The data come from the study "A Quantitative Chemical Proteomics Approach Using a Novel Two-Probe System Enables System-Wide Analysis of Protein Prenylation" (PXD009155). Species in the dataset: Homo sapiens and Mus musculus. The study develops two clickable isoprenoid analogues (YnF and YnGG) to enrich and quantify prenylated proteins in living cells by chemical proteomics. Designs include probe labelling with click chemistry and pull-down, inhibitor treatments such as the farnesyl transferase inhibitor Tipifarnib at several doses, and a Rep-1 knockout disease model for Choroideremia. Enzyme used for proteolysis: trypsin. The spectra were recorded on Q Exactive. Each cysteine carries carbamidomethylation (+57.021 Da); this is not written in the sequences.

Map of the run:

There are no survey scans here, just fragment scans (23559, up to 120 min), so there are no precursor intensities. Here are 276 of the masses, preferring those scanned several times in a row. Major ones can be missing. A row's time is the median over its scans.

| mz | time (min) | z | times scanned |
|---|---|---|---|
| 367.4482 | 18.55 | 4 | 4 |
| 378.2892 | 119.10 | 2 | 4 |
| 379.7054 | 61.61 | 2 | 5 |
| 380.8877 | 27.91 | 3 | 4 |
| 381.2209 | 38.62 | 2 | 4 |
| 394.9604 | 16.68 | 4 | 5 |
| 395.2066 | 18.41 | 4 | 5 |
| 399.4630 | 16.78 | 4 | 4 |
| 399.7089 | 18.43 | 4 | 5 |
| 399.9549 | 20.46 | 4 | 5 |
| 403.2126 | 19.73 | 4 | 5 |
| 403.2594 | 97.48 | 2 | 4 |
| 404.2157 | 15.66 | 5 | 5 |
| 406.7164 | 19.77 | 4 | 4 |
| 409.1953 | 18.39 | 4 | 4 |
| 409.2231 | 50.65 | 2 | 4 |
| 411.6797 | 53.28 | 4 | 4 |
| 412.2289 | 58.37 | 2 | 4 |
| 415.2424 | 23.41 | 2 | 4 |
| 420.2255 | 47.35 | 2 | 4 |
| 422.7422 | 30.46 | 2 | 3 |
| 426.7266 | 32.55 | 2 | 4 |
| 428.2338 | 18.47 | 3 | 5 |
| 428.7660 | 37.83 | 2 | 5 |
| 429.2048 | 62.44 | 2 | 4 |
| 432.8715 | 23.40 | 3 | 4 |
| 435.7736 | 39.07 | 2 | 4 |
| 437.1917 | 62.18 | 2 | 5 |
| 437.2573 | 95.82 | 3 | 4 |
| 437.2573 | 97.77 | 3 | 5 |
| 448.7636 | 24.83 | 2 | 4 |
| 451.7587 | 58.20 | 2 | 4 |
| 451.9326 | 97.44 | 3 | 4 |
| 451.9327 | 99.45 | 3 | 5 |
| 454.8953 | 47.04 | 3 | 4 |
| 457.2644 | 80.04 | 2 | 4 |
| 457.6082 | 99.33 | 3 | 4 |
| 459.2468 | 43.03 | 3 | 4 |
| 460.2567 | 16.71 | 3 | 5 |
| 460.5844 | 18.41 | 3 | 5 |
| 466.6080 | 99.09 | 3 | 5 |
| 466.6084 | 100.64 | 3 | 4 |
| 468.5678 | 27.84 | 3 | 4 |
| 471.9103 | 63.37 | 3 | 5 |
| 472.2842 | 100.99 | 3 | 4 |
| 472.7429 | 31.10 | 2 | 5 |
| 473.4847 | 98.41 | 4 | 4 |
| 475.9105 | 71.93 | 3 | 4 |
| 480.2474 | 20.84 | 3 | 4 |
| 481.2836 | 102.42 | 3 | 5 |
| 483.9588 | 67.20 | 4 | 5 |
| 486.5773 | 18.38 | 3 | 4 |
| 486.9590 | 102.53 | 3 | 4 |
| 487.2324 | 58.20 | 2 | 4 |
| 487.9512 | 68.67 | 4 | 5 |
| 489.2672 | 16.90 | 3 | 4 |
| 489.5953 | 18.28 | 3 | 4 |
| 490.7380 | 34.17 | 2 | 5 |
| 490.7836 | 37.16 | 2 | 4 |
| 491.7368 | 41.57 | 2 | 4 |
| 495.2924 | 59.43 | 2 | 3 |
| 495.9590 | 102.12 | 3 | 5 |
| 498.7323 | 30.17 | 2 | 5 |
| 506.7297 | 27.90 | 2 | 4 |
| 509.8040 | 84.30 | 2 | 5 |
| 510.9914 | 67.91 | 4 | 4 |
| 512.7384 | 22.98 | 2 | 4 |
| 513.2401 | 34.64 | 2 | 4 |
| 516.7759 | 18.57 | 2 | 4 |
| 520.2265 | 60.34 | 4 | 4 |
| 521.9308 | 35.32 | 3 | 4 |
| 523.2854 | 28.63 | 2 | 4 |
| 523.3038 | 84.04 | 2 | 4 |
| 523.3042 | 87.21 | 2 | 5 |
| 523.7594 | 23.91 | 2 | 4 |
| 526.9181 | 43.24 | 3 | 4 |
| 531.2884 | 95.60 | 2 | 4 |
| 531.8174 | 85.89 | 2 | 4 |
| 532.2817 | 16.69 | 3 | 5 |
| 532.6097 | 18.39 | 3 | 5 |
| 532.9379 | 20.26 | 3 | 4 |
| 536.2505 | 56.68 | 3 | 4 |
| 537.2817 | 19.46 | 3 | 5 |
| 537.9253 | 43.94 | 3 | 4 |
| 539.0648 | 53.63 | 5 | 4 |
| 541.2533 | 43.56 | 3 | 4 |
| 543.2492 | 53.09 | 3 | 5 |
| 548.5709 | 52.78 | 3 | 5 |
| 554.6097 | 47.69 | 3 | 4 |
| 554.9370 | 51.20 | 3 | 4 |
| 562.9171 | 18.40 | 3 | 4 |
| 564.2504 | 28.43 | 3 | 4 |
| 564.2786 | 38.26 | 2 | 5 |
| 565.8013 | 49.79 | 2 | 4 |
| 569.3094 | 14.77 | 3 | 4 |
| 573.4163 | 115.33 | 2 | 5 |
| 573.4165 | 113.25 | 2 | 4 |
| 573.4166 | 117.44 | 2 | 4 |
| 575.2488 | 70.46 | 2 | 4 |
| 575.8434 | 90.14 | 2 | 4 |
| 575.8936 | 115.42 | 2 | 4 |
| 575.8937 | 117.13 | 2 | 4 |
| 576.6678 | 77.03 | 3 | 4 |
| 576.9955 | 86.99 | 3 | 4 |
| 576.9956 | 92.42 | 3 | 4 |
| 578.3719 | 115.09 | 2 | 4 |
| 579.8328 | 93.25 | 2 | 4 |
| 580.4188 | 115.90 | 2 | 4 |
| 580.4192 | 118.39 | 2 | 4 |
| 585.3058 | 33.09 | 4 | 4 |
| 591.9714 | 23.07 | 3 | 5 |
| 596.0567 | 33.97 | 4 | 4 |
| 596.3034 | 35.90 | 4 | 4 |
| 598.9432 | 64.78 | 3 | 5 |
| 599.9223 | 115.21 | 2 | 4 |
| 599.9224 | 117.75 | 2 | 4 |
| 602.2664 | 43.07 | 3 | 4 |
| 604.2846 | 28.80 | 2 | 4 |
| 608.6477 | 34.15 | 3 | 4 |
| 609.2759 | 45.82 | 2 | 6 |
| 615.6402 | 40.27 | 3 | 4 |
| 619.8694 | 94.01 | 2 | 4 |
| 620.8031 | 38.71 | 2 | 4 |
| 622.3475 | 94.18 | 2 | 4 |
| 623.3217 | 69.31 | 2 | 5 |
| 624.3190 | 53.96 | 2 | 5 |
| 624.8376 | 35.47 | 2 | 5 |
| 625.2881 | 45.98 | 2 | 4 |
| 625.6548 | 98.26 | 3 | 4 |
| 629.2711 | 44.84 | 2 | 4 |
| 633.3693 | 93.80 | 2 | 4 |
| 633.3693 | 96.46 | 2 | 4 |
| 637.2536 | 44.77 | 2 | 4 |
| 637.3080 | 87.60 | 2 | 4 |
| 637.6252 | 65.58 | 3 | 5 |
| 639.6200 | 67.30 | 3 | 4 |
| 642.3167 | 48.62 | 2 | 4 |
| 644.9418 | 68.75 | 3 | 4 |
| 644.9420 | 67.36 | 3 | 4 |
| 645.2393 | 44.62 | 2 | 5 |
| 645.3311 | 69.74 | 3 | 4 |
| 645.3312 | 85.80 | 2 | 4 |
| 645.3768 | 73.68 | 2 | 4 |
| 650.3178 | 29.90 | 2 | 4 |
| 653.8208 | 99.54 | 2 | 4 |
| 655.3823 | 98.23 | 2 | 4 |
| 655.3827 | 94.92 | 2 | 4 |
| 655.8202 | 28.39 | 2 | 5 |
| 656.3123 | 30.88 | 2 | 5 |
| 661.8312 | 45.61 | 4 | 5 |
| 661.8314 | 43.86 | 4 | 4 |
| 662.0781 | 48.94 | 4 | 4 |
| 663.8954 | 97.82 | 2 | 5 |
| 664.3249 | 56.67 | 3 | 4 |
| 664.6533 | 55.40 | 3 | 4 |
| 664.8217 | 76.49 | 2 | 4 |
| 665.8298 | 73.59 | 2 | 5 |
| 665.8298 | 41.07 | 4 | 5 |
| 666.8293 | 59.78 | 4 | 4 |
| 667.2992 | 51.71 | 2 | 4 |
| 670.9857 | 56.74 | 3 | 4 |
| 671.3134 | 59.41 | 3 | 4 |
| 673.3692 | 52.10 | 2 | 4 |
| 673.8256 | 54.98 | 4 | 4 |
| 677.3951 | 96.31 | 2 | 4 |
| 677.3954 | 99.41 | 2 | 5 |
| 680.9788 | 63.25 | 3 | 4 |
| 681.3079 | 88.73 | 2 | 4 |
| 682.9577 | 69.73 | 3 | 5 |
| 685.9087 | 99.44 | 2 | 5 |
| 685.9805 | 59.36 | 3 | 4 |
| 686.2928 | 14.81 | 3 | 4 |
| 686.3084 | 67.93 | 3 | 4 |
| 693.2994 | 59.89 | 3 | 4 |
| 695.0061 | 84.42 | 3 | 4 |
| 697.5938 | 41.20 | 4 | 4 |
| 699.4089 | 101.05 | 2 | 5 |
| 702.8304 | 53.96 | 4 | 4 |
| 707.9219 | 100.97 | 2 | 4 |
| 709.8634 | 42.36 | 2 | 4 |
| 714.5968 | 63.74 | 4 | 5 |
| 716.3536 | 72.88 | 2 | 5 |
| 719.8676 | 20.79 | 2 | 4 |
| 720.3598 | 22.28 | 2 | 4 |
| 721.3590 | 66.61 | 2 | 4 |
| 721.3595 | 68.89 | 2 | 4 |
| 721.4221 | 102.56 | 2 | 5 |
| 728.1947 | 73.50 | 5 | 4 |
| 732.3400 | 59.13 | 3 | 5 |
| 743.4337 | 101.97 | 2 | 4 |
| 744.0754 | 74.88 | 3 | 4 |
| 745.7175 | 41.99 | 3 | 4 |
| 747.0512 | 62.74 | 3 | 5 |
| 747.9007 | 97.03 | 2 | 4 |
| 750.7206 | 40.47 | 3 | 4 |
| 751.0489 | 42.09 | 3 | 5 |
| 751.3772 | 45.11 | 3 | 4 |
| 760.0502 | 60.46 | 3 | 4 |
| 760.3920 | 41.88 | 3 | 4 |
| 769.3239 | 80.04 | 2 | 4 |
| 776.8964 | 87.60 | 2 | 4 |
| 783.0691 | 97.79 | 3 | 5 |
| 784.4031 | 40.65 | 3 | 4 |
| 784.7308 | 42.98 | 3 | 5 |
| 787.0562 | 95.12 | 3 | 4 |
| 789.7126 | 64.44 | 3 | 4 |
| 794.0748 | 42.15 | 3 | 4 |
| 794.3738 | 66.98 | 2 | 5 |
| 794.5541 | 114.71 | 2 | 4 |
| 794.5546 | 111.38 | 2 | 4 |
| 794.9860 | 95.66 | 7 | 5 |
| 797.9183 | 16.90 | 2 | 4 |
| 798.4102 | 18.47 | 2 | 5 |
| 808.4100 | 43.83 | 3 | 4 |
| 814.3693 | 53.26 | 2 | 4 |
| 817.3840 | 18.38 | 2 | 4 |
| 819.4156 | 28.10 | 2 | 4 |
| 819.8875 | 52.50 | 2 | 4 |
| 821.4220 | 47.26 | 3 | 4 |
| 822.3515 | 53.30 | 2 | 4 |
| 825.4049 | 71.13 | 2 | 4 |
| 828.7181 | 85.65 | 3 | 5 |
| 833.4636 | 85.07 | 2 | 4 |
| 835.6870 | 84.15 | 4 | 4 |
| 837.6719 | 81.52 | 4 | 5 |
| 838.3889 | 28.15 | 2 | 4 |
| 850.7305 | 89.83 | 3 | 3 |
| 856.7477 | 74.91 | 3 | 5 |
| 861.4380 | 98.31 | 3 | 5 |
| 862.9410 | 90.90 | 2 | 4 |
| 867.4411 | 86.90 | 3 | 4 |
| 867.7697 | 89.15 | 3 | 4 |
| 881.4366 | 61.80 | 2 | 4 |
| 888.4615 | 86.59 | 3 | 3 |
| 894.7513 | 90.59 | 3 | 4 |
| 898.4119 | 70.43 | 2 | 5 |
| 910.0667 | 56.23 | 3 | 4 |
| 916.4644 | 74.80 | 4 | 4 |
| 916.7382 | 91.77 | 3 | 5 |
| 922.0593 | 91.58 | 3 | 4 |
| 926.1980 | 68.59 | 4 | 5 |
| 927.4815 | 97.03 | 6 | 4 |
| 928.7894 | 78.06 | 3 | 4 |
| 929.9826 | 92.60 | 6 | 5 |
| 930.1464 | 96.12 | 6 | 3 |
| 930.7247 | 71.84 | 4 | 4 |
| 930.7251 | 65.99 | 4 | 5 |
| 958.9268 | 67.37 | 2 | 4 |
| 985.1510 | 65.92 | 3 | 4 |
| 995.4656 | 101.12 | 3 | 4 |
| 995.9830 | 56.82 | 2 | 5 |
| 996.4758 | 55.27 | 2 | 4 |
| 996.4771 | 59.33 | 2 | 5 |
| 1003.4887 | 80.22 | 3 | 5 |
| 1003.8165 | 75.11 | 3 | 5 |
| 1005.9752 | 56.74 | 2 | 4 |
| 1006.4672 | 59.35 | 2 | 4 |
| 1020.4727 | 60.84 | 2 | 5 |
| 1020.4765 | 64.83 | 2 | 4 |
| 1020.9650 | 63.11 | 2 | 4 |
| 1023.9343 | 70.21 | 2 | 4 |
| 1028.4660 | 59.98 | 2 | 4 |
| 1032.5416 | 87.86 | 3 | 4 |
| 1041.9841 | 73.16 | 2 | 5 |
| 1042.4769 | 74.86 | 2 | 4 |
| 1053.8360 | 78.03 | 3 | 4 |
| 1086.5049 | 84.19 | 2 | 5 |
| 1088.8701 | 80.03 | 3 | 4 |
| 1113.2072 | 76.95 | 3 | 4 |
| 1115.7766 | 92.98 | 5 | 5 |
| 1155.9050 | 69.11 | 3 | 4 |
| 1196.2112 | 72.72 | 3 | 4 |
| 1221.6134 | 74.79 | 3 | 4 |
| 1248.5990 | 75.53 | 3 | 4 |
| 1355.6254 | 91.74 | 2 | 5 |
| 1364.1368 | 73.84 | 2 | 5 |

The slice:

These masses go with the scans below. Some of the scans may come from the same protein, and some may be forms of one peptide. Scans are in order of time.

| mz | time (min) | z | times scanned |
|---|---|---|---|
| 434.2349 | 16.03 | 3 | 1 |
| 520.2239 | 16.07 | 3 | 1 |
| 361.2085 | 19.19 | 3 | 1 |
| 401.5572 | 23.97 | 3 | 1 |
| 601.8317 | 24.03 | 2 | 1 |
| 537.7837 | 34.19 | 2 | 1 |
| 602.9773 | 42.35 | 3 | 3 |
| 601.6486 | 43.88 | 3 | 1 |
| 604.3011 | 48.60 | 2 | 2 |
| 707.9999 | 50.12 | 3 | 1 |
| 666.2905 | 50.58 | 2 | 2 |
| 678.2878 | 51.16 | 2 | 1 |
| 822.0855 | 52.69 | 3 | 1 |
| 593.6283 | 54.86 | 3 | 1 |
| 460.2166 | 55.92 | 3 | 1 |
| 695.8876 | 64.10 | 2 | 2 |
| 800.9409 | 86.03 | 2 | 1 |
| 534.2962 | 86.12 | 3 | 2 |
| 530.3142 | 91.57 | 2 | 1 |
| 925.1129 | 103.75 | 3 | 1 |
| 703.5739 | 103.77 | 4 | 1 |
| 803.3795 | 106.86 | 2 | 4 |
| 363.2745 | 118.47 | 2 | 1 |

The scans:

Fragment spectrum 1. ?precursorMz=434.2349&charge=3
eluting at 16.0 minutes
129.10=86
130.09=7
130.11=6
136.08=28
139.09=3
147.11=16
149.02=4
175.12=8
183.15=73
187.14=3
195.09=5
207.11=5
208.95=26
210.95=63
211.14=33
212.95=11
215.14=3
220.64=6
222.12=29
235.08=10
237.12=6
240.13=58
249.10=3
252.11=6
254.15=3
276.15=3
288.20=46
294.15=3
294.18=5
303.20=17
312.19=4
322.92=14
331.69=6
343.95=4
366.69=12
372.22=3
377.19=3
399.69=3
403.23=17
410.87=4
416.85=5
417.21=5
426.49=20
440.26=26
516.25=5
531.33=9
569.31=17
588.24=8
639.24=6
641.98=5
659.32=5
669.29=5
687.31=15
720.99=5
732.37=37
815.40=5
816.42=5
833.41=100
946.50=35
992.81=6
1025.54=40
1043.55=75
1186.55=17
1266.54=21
Fragment ions: 147.11 [y_1], 303.20 [y_3], 440.26 [y_4], 220.64 [y_4 2+], 569.31 [y_5], 732.37 [y_6], 366.69 [y_6 2+], 833.41 [y_7], 417.21 [y_7 2+], 946.50 [y_8], 1043.55 [y_9], 130.09 [y_1-NH3], 276.15 [y_5-H2O 2+], 815.40 [y_7-H2O], 1025.54 [y_9-H2O], 240.13 [b_2-H2O], 183.15 [internal PL-CO], 187.14 [internal LT-CO], 195.09 [internal HG], 211.14 [internal PL], 215.14 [internal LT], 294.18 [internal PLT-H2O], 312.19 [internal PLT], 136.08 [imm Y]
Proposed peptide: EKPLTYEHGVK
Estimated probability: 0.99
Looks chimeric with: NHEEEMKDLR (3+, m/z 434.20): 175.12 [y_1], 252.11 [b_2], 288.20 [y_2], 403.23 [y_3], 531.33 [y_4], 639.24 [b_5], 1186.55 [y_9]

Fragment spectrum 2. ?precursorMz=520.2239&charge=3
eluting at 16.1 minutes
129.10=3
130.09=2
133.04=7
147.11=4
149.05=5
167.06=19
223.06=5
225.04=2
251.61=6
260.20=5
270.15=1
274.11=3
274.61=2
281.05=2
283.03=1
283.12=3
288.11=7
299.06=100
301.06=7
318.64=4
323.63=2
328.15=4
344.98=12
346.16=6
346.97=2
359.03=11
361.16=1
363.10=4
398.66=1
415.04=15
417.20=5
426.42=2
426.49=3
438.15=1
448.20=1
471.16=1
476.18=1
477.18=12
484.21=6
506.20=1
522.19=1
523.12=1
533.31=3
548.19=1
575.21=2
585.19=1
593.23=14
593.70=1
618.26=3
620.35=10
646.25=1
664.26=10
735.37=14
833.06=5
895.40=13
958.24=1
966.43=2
Fragment ions: 147.11 [y_1], 260.20 [y_2], 533.31 [y_4], 620.35 [y_5], 735.37 [y_6], 895.40 [y_7], 448.20 [y_7 2+], 966.43 [y_8], 346.16 [b_3], 593.23 [b_5], 664.26 [b_6], 593.70 [b_10 2+], 129.10 [y_1-H2O], 130.09 [y_1-NH3], 328.15 [b_3-H2O], 575.21 [b_5-H2O], 288.11 [b_5-H2O 2+], 646.25 [b_6-H2O], 323.63 [b_6-H2O 2+], 361.16 [internal SCI], 363.10 [internal CDS], 476.18 [internal DSCI], 522.19 [internal HHCS], 133.04 [imm C(cam)]
Proposed peptide: AHHCSACDSCILK
Estimated probability: 0.99

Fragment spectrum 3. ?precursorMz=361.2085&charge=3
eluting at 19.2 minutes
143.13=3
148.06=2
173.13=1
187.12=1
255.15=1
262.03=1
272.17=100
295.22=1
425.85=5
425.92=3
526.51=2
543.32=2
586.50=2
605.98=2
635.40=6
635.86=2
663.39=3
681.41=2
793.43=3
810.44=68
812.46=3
Fragment ions: no ion series assigned
Proposed peptide: not identified

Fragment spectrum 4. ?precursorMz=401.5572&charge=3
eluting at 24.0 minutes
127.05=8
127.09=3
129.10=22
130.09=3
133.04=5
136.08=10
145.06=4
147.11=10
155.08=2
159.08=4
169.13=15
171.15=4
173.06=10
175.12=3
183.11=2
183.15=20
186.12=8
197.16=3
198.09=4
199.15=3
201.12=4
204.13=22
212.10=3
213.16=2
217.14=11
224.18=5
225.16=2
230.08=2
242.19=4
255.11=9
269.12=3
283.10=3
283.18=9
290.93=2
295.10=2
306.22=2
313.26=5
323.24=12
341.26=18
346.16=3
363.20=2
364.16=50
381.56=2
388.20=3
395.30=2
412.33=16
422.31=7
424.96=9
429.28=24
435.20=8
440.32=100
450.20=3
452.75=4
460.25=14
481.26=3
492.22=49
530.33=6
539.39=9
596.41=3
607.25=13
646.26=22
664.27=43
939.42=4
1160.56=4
Fragment ions: 147.11 [y_1], 204.13 [y_2], 364.16 [y_3], 435.20 [y_4], 492.22 [y_5], 607.25 [y_6], 664.27 [y_7], 242.19 [b_2], 341.26 [b_3], 440.32 [b_4], 539.39 [b_5], 596.41 [b_6], 129.10 [y_1-H2O], 130.09 [y_1-NH3], 186.12 [y_2-H2O], 346.16 [y_3-H2O], 646.26 [y_7-H2O], 224.18 [b_2-H2O], 225.16 [b_2-NH3], 323.24 [b_3-H2O], 422.31 [b_4-H2O], 313.26 [a_3], 412.33 [a_4], 145.06 [internal GD-CO], 171.15 [internal VV-CO], 173.06 [internal GD], 199.15 [internal VV], 213.16 [internal LV], 230.08 [internal GDG], 133.04 [imm C(cam)]
Proposed peptide: KLVVVGDGACGK
Estimated probability: 0.99

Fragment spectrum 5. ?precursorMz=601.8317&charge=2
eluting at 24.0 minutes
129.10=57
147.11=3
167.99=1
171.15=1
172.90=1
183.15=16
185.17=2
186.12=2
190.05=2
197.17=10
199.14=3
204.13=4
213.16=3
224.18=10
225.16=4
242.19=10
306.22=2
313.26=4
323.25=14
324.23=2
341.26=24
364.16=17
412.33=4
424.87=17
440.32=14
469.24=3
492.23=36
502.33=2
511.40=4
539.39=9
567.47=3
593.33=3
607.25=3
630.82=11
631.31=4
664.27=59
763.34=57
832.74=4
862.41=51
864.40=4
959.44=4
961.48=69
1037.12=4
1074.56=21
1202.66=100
Same neutral mass as scan 4, in a different charge state and at about the same time. The peaks in common include that scan's b_4, b_5, y_1, y_2, y_3, y_5, y_6 and y_7.
Fragment ions: 147.11 [y_1], 204.13 [y_2], 364.16 [y_3], 492.23 [y_5], 607.25 [y_6], 664.27 [y_7], 763.34 [y_8], 862.41 [y_9], 961.48 [y_10], 1074.56 [y_11], 242.19 [b_2], 341.26 [b_3], 440.32 [b_4], 539.39 [b_5], 186.12 [y_2-H2O], 224.18 [b_2-H2O], 225.16 [b_2-NH3], 323.25 [b_3-H2O], 324.23 [b_3-NH3], 313.26 [a_3], 412.33 [a_4], 511.40 [a_5], 1202.66 [parent], 171.15 [internal VV-CO], 185.17 [internal LV-CO], 199.14 [internal VV], 213.16 [internal LV]
Proposed peptide: KLVVVGDGACGK
Estimated probability: 0.99

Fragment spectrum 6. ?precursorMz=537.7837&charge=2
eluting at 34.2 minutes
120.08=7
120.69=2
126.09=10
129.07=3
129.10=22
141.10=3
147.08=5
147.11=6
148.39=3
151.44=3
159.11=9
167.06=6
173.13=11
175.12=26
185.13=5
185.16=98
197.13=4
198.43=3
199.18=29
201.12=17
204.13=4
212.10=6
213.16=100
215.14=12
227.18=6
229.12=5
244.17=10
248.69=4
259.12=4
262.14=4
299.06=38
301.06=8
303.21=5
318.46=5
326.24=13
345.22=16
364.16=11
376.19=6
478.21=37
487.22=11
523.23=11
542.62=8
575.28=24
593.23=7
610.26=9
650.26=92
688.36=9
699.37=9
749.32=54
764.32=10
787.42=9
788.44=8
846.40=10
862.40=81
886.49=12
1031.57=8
Fragment ions: 147.11 [y_1], 204.13 [y_2], 364.16 [y_3], 478.21 [y_5], 593.23 [y_6], 650.26 [y_7], 749.32 [y_8], 862.40 [y_9], 213.16 [b_2], 326.24 [b_3], 129.10 [y_1-H2O], 185.16 [a_2]
Proposed peptide: IVIVGDGGCGK
Estimated probability: 0.99

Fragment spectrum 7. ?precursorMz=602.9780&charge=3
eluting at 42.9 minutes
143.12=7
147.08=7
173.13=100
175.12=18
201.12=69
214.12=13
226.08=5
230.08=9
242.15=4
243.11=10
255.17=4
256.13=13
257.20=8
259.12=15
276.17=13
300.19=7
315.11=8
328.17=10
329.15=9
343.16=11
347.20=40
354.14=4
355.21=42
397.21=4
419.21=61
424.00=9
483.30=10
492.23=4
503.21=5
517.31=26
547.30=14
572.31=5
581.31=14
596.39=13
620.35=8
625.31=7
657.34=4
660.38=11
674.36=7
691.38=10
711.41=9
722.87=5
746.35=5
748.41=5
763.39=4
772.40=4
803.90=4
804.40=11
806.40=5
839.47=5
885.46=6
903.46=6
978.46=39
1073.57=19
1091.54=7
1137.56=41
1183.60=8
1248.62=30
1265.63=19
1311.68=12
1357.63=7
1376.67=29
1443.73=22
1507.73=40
Fragment ions: 175.12 [y_1], 419.21 [y_3], 547.30 [y_4], 660.38 [y_5], 903.46 [y_7], 1137.56 [y_9], 1265.63 [y_10], 1507.73 [y_12], 803.90 [y_13 2+], 201.12 [b_2], 300.19 [b_3], 355.21 [y_3-CH4SO], 483.30 [y_4-CH4SO], 596.39 [y_5-CH4SO], 711.41 [y_6-CH4SO], 839.47 [y_7-CH4SO], 885.46 [y_7-H2O], 1073.57 [y_9-CH4SO], 1248.62 [y_10-NH3], 1376.67 [y_11-NH3], 1443.73 [y_12-CH4SO], 397.21 [b_4-NH3], 173.13 [a_2], 214.12 [internal VN], 243.11 [internal NQ]
Proposed peptide: SLVNQQSFQDIKPM[Oxidation]R
Estimated probability: 0.90
Close rivals: SLVNQQSFQDIKP[Oxidation]MR (confidence 0.05)
The doubt is over which residue is modified.

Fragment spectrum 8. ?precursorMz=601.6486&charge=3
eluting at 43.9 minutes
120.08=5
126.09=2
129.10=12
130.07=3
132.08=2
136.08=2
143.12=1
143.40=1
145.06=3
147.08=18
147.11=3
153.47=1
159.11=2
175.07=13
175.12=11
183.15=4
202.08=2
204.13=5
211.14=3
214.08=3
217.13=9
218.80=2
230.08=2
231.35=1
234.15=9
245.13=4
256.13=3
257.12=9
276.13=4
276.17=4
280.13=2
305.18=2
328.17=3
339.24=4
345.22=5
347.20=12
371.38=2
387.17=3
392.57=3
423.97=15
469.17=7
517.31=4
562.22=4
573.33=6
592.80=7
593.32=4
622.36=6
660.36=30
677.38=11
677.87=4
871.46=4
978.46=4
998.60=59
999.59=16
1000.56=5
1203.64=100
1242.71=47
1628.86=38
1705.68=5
Fragment ions: 147.11 [y_1], 234.15 [y_2], 660.36 [y_6], 998.60 [y_9], 573.33 [y_10 2+], 1242.71 [y_11], 1628.86 [y_15], 175.07 [b_2], 129.10 [y_1-H2O], 677.38 [y_12-NH3 2+], 214.08 [b_3-H2O], 147.08 [a_2], 145.06 [internal SG], 183.15 [internal PI-CO], 202.08 [internal SN], 211.14 [internal PI], 217.13 [internal PF-CO], 245.13 [internal PF], 339.24 [internal PIK], 387.17 [internal GSNQ], 120.08 [imm F]
Proposed peptide: SSGSNQPFPIKPLSESK
Estimated probability: 0.90

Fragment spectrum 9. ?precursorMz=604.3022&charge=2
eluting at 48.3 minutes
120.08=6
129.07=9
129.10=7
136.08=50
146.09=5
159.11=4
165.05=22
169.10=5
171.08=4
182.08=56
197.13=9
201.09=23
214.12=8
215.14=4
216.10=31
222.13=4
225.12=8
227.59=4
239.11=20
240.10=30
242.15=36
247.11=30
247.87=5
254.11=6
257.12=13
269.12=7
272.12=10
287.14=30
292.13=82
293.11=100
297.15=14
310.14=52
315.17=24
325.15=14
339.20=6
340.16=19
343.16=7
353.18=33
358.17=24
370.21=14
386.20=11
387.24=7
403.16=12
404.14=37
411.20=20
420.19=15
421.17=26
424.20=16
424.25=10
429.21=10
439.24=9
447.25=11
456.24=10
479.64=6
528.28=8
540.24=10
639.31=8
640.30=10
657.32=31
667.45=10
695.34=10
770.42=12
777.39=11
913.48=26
Fragment ions: 182.08 [y_1], 310.14 [y_2], 315.17 [b_3], 386.20 [b_4], 528.28 [b_6], 657.32 [b_7], 292.13 [y_2-H2O], 293.11 [y_2-NH3], 420.19 [y_3-H2O], 421.17 [y_3-NH3], 169.10 [b_2-H2O], 297.15 [b_3-H2O], 439.24 [b_5-H2O], 639.31 [b_7-H2O], 640.30 [b_7-NH3], 159.11 [a_2], 214.12 [internal AAA], 254.11 [internal AAE-H2O], 269.12 [internal SQA-H2O], 272.12 [internal AAE], 287.14 [internal SQA], 343.16 [internal AAAE], 358.17 [internal SQAA], 370.21 [internal LQQ], 136.08 [imm Y]
Proposed peptide: VSQAAAELQQY
Estimated probability: 0.99

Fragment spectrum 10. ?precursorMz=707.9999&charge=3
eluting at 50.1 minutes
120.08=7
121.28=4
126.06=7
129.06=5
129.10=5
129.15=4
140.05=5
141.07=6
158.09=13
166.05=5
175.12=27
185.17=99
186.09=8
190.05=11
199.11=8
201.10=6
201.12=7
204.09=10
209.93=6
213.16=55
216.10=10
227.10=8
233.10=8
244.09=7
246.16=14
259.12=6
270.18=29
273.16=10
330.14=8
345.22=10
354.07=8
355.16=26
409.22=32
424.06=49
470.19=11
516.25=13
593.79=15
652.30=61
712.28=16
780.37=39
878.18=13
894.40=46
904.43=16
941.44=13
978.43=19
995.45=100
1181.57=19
Fragment ions: 175.12 [y_1], 246.16 [y_2], 409.22 [y_3], 652.30 [y_5], 780.37 [y_6], 894.40 [y_7], 995.45 [y_8], 1181.57 [y_10], 213.16 [b_2], 270.18 [b_3], 516.25 [b_5], 941.44 [b_9], 158.09 [y_1-NH3], 978.43 [y_8-NH3], 185.17 [a_2], 199.11 [internal PE-CO], 201.12 [internal VT], 216.10 [internal TN], 227.10 [internal PE], 244.09 [internal NE], 355.16 [internal PEQ], 470.19 [internal DPEQ]
Proposed peptide: LVGMDPEQASVTNQNEYAR
Estimated probability: 0.99

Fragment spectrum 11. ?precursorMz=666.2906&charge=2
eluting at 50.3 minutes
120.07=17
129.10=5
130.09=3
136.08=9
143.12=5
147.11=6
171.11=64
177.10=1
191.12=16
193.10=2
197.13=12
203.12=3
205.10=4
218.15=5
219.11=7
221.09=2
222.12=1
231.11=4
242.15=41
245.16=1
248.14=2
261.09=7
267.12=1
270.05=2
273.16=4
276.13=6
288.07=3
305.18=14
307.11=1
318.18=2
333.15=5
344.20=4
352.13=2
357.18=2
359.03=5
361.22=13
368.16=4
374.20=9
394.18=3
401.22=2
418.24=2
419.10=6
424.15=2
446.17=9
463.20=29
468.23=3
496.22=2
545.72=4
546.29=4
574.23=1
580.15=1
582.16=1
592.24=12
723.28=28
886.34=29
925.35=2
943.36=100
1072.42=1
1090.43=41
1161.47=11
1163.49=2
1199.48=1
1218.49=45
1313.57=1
Fragment ions: 147.11 [y_1], 218.15 [y_2], 305.18 [y_3], 723.28 [y_6], 886.34 [y_7], 943.36 [y_8], 1090.43 [y_9], 545.72 [y_9 2+], 1161.47 [y_10], 1218.49 [y_11], 171.11 [b_2], 242.15 [b_3], 129.10 [y_1-H2O], 130.09 [y_1-NH3], 925.35 [y_8-H2O], 1072.42 [y_9-H2O], 143.12 [a_2], 177.10 [internal FG-CO], 191.12 [internal AF-CO], 193.10 [internal GY-CO], 205.10 [internal FG], 219.11 [internal AF], 221.09 [internal GY], 276.13 [internal GAF], 333.15 [internal GAFG], 368.16 [internal FGY], 419.10 [internal M[Oxidation]E[Dehydrated]C], 582.16 [internal YM[Oxidation]E[Dehydrated]C], 136.08 [imm Y]
Proposed peptide: IGAFGYM[Oxidation]E[Dehydrated]CSAK
Estimated probability: 0.85

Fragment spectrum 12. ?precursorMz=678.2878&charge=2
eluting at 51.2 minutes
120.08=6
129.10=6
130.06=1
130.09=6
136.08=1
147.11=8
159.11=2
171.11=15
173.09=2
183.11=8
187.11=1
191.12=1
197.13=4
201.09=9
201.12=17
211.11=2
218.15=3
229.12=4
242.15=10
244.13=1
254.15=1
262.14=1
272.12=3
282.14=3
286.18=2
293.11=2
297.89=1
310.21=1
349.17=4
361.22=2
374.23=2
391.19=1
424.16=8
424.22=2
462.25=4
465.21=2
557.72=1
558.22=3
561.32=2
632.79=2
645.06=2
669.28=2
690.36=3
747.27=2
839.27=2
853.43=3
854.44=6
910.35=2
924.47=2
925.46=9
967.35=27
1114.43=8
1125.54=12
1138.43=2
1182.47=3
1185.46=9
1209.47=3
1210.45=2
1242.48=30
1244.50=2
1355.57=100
Compared with scan 11, this peptide measures about 23.99 Da heavier. Shared peaks include scan 11's b_2, b_3, y_1 and y_2. Moved by the same mass, divided by the ion's charge: scan 11's y_6 to 747.27, y_7 to 910.35, y_8 to 967.35, y_9 to 1114.43, y_9 2+ to 557.72.
Fragment ions: 147.11 [y_1], 218.15 [y_2], 465.21 [y_4], 747.27 [y_6], 910.35 [y_7], 967.35 [y_8], 1114.43 [y_9], 557.72 [y_9 2+], 1185.46 [y_10], 1242.48 [y_11], 171.11 [b_2], 242.15 [b_3], 1138.43 [b_10], 1209.47 [b_11], 129.10 [y_1-H2O], 130.09 [y_1-NH3], 201.12 [y_2-NH3], 669.28 [parent-H2O 2+], 1355.57 [parent], 120.08 [imm F], 136.08 [imm Y]
Proposed peptide: IGAFGYMECSAK and a sodium ion in place of a proton (+21.982 Da), position not fixed by the fragments
Estimated probability: 0.90

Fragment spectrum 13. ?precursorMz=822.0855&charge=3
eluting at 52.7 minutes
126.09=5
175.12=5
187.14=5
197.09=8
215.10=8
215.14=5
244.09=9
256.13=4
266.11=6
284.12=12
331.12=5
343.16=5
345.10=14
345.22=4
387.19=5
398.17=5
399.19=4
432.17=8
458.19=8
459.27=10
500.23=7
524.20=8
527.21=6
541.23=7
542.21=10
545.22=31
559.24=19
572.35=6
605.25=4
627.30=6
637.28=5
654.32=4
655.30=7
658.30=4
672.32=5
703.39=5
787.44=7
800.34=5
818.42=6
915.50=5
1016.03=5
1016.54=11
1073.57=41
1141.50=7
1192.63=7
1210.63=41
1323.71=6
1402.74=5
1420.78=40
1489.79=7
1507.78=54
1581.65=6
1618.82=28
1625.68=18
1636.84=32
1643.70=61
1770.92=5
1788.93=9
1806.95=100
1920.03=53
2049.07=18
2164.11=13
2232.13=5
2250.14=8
Fragment ions: no ion series assigned
Proposed peptide: no peptide assigned

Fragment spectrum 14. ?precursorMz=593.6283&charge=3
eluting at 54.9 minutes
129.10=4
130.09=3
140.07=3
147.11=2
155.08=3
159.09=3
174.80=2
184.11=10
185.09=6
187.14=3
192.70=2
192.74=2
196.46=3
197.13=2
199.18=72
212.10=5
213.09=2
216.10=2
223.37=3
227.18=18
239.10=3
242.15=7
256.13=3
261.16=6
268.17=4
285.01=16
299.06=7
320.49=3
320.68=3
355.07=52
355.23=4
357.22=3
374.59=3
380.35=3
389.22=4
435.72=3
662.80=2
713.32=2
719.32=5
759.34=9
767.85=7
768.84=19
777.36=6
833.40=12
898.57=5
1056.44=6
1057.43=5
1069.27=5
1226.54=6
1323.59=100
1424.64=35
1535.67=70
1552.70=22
Fragment ions: 147.11 [y_1], 261.16 [y_2], 389.22 [y_3], 1056.44 [y_8], 1226.54 [y_10], 1323.59 [y_11], 1424.64 [y_12], 1552.70 [y_13], 833.40 [y_14 2+], 227.18 [b_2], 355.23 [b_3], 130.09 [y_1-NH3], 1535.67 [y_13-NH3], 767.85 [y_13-H2O 2+], 199.18 [a_2], 155.08 [internal PG], 242.15 [internal IQ], 256.13 [internal TPG], 268.17 [internal PGL], 159.09 [imm W]
Proposed peptide: IIQTPGLWESENQNK plus a sodium ion in place of a proton (+21.982 Da), site not determined
Estimated probability: 0.90

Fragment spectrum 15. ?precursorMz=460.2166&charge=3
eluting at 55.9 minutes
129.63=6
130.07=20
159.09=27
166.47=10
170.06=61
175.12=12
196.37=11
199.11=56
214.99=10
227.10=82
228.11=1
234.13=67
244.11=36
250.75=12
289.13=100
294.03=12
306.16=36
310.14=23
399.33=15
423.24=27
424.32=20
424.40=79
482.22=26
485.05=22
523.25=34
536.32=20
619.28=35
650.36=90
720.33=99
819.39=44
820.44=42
Fragment ions: 175.12 [y_1], 482.22 [y_3], 619.28 [y_4], 310.14 [y_4 2+], 720.33 [y_5], 819.39 [y_6], 523.25 [y_8 2+], 306.16 [a_2], 159.09 [imm W]
Proposed peptide: WFPEVTHFCR
Estimated probability: 0.99

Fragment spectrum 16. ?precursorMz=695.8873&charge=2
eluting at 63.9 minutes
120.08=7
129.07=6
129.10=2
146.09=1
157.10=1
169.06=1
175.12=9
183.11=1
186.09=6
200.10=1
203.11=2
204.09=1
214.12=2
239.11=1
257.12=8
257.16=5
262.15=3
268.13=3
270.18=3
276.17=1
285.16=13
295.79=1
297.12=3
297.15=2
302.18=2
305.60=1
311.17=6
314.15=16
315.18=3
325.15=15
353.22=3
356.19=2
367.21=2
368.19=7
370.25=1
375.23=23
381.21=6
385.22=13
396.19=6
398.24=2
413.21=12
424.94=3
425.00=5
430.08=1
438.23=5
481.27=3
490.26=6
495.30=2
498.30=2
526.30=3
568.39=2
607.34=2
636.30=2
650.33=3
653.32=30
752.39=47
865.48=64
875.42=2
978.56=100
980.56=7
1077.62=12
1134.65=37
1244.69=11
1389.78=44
Fragment ions: 175.12 [y_1], 276.17 [y_2], 375.23 [y_3], 490.26 [y_4], 653.32 [y_5], 752.39 [y_6], 865.48 [y_7], 978.56 [y_8], 1077.62 [y_9], 1134.65 [y_10], 129.07 [b_2], 257.12 [b_3], 314.15 [b_4], 413.21 [b_5], 526.30 [b_6], 636.30 [y_5-NH3], 481.27 [y_8-NH3 2+], 1244.69 [y_11-H2O], 239.11 [b_3-H2O], 297.12 [b_4-NH3], 396.19 [b_5-NH3], 385.22 [a_5], 498.30 [a_6], 129.10 [internal GV-CO], 157.10 [internal GV], 186.09 [internal QG], 200.10 [internal AQ], 270.18 [internal GVI], 285.16 [internal QGV], 356.19 [internal AQGV], 398.24 [internal QGVI]
Proposed peptide: GAQGVILVYDVTR
Estimated probability: 0.99

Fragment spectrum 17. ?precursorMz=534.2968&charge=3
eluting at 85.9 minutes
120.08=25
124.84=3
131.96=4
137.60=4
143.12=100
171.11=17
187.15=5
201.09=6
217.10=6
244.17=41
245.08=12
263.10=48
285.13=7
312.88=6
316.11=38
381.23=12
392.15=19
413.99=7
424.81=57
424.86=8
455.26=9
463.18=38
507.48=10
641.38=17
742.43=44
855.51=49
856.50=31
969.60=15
Fragment ions: 244.17 [y_2], 381.23 [y_3], 641.38 [y_5], 742.43 [y_6], 855.51 [y_7], 171.11 [b_2], 143.12 [a_2], 201.09 [internal EA], 245.08 [internal DE], 263.10 [internal FD], 285.13 [internal FH], 316.11 [internal DEA], 392.15 [internal FDE], 463.18 [internal FDEA], 120.08 [imm F]
Proposed peptide: AVFDEAILTIFHPK
Estimated probability: 0.90

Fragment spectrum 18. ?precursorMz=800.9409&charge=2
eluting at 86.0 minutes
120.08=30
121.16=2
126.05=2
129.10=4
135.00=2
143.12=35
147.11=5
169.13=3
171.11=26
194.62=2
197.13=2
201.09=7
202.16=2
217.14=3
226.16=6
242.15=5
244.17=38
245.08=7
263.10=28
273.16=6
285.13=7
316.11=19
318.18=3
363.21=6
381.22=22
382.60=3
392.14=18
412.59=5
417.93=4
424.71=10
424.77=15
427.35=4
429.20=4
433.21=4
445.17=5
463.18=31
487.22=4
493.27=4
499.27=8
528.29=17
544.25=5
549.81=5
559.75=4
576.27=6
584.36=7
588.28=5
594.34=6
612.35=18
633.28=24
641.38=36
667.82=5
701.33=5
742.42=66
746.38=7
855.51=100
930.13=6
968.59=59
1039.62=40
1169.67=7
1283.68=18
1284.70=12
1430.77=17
The same neutral mass as scan 17, at another charge and at about the same time. The peaks in common include that scan's b_2, y_2, y_3, y_5, y_6 and y_7.
Fragment ions: 147.11 [y_1], 244.17 [y_2], 381.22 [y_3], 528.29 [y_4], 641.38 [y_5], 742.42 [y_6], 855.51 [y_7], 968.59 [y_8], 1039.62 [y_9], 1430.77 [y_12], 171.11 [b_2], 318.18 [b_3], 433.21 [b_4], 633.28 [b_6], 746.38 [b_7], 129.10 [y_1-H2O], 226.16 [y_2-H2O], 363.21 [y_3-H2O], 544.25 [b_5-H2O], 143.12 [a_2], 201.09 [internal EA], 245.08 [internal DE], 263.10 [internal FD], 285.13 [internal FH], 316.11 [internal DEA], 392.14 [internal FDE], 463.18 [internal FDEA], 499.27 [internal TIFH]
Proposed peptide: AVFDEAILTIFHPK
Estimated probability: 0.99

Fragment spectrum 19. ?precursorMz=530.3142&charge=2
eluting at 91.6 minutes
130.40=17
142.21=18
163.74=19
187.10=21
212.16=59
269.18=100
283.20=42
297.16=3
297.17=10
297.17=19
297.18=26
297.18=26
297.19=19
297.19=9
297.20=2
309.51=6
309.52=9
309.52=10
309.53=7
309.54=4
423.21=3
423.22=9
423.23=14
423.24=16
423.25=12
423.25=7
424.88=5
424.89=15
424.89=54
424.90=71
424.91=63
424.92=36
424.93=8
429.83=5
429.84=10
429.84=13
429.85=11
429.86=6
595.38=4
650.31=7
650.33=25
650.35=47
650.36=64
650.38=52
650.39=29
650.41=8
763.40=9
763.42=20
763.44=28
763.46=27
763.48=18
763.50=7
Fragment ions: no ion series assigned
Proposed peptide: none found

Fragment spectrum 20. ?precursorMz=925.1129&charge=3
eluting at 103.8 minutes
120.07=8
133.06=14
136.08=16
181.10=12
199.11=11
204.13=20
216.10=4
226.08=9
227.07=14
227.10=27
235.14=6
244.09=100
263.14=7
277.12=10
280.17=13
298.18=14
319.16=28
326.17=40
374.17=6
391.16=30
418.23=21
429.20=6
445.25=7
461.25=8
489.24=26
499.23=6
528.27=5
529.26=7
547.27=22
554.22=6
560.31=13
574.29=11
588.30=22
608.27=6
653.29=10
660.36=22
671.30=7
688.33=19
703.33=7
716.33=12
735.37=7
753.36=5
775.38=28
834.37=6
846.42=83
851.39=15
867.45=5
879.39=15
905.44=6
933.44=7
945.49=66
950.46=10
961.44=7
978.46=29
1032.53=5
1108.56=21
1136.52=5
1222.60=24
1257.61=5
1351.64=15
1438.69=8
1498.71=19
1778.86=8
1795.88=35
Fragment ions: 204.13 [y_2], 319.16 [y_3], 418.23 [y_4], 547.27 [y_5], 660.36 [y_6], 775.38 [y_7], 846.42 [y_8], 945.49 [y_9], 1108.56 [y_10], 1222.60 [y_11], 1351.64 [y_12], 1498.71 [y_13], 1795.88 [y_16], 244.09 [b_2], 391.16 [b_3], 716.33 [b_6], 879.39 [b_7], 978.46 [b_8], 529.26 [y_5-H2O], 1778.86 [y_16-NH3], 226.08 [b_2-H2O], 227.07 [b_2-NH3], 961.44 [b_8-NH3], 1257.61 [b_11-H2O], 216.10 [a_2], 688.33 [a_6], 851.39 [a_7], 950.46 [a_8], 181.10 [internal PT-H2O], 199.11 [internal PT], 227.10 [internal PE], 235.14 [internal VY-CO], 263.14 [internal VY], 277.12 [internal FE], 280.17 [internal VPT-H2O], 298.18 [internal VPT], 326.17 [internal PEV], 374.17 [internal FPE], 429.20 [internal ADIE], 489.24 [internal PEVY], 554.22 [internal FENY], 574.29 [internal PTVFE], 588.30 [internal PEVYV], 136.08 [imm Y]
Proposed peptide: DQFPEVYVPTVFENYVADIEVDGK
Estimated probability: 0.99

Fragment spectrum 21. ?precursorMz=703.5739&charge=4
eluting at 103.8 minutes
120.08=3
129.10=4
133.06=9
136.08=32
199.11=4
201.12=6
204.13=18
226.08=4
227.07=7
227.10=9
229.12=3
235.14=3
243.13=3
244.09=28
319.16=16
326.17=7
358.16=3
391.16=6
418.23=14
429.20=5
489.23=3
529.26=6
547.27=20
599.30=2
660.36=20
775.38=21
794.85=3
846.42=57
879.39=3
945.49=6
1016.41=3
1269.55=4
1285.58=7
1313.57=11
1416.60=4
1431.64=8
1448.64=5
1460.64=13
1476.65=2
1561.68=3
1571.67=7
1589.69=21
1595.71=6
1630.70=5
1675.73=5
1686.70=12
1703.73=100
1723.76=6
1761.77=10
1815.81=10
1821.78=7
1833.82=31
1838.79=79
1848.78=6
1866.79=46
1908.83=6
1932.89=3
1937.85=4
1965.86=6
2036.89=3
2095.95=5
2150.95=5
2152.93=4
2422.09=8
Fragment ions: no ion series assigned
Proposed peptide: not identified

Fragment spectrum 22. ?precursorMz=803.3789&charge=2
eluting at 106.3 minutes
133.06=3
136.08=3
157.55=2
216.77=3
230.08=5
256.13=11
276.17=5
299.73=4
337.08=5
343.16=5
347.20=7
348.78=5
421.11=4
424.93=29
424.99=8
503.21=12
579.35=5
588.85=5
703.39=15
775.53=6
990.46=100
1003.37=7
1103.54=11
Fragment ions: no ion series assigned
Proposed peptide: not identified

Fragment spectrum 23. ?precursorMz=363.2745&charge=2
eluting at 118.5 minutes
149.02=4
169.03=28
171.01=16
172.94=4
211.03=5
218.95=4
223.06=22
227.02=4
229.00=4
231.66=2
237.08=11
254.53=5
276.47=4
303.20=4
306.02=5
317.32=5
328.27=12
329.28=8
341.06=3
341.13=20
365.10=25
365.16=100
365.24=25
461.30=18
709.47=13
Fragment ions: no ion series assigned
Proposed peptide: unidentified

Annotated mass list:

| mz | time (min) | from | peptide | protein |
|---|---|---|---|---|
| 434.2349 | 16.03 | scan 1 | EKPLTYEHGVK | RHOJ |
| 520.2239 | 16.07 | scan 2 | AHHCSACDSCILK | ZDHHC20 |
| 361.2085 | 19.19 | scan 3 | unlabelled | - |
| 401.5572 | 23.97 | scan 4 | KLVVVGDGACGK | RHOB |
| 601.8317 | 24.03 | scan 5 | KLVVVGDGACGK | RHOB |
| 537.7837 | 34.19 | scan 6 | IVIVGDGGCGK | RHOF |
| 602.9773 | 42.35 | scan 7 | SLVNQQSFQDIKPM[Oxidation]R (site uncertain) | RAP2B (or a close relative) |
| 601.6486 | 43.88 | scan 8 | SSGSNQPFPIKPLSESK | ZDHHC20 |
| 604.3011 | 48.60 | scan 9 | VSQAAAELQQY | GNG10 |
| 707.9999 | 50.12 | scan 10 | LVGMDPEQASVTNQNEYAR | ZDHHC20 |
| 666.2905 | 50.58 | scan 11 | IGAFGYM[Oxidation]E[Dehydrated]CSAK | RHOA |
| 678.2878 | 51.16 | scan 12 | IGAFGYMECSAK with a sodium ion in place of a proton (+21.982 Da) (unlocalised) | RHOA |
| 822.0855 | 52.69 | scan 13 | unlabelled | - |
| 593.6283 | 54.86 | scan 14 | IIQTPGLWESENQNK + a sodium ion in place of a proton (+21.982 Da) (site open) | RAB18 |
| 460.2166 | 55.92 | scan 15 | WFPEVTHFCR | RHOF |
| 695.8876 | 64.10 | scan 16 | GAQGVILVYDVTR | RAB18 |
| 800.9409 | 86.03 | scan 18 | AVFDEAILTIFHPK | RHOJ |
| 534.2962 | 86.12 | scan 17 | AVFDEAILTIFHPK | RHOJ |
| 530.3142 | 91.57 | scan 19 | unlabelled | - |
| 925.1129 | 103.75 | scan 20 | DQFPEVYVPTVFENYVADIEVDGK | RHOA |
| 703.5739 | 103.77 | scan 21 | unlabelled | - |
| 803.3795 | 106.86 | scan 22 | unlabelled | - |
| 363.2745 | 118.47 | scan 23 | unlabelled | - |

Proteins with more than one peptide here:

- Scans 1, 17 and 18: 2 peptides of Rho-related GTP-binding protein RhoJ (RHOJ, Q9H4E5). These scans cover residues 152-162 and 185-198 of its 214 residues.
- Scans 2, 8 and 10: 3 peptides of Palmitoyltransferase ZDHHC20 (ZDHHC20, Q5W0Z9). These scans cover residues 139-151 and 296-331 of its 365 residues.
- Scans 6 and 15: 2 peptides of Rho-related GTP-binding protein RhoF (RHOF, Q9HBH0). These scans cover residues 22-32 and 113-122 of its 211 residues.
- Scans 11, 12 and 20: 2 peptides of Transforming protein RhoA (RHOA, P61586). These scans cover residues 28-51 and 151-162 of its 193 residues.
- Scans 14 and 16: 2 peptides of Ras-related protein Rab-18 (RAB18, Q9NP72). These scans cover residues 80-92 and 169-183 of its 206 residues.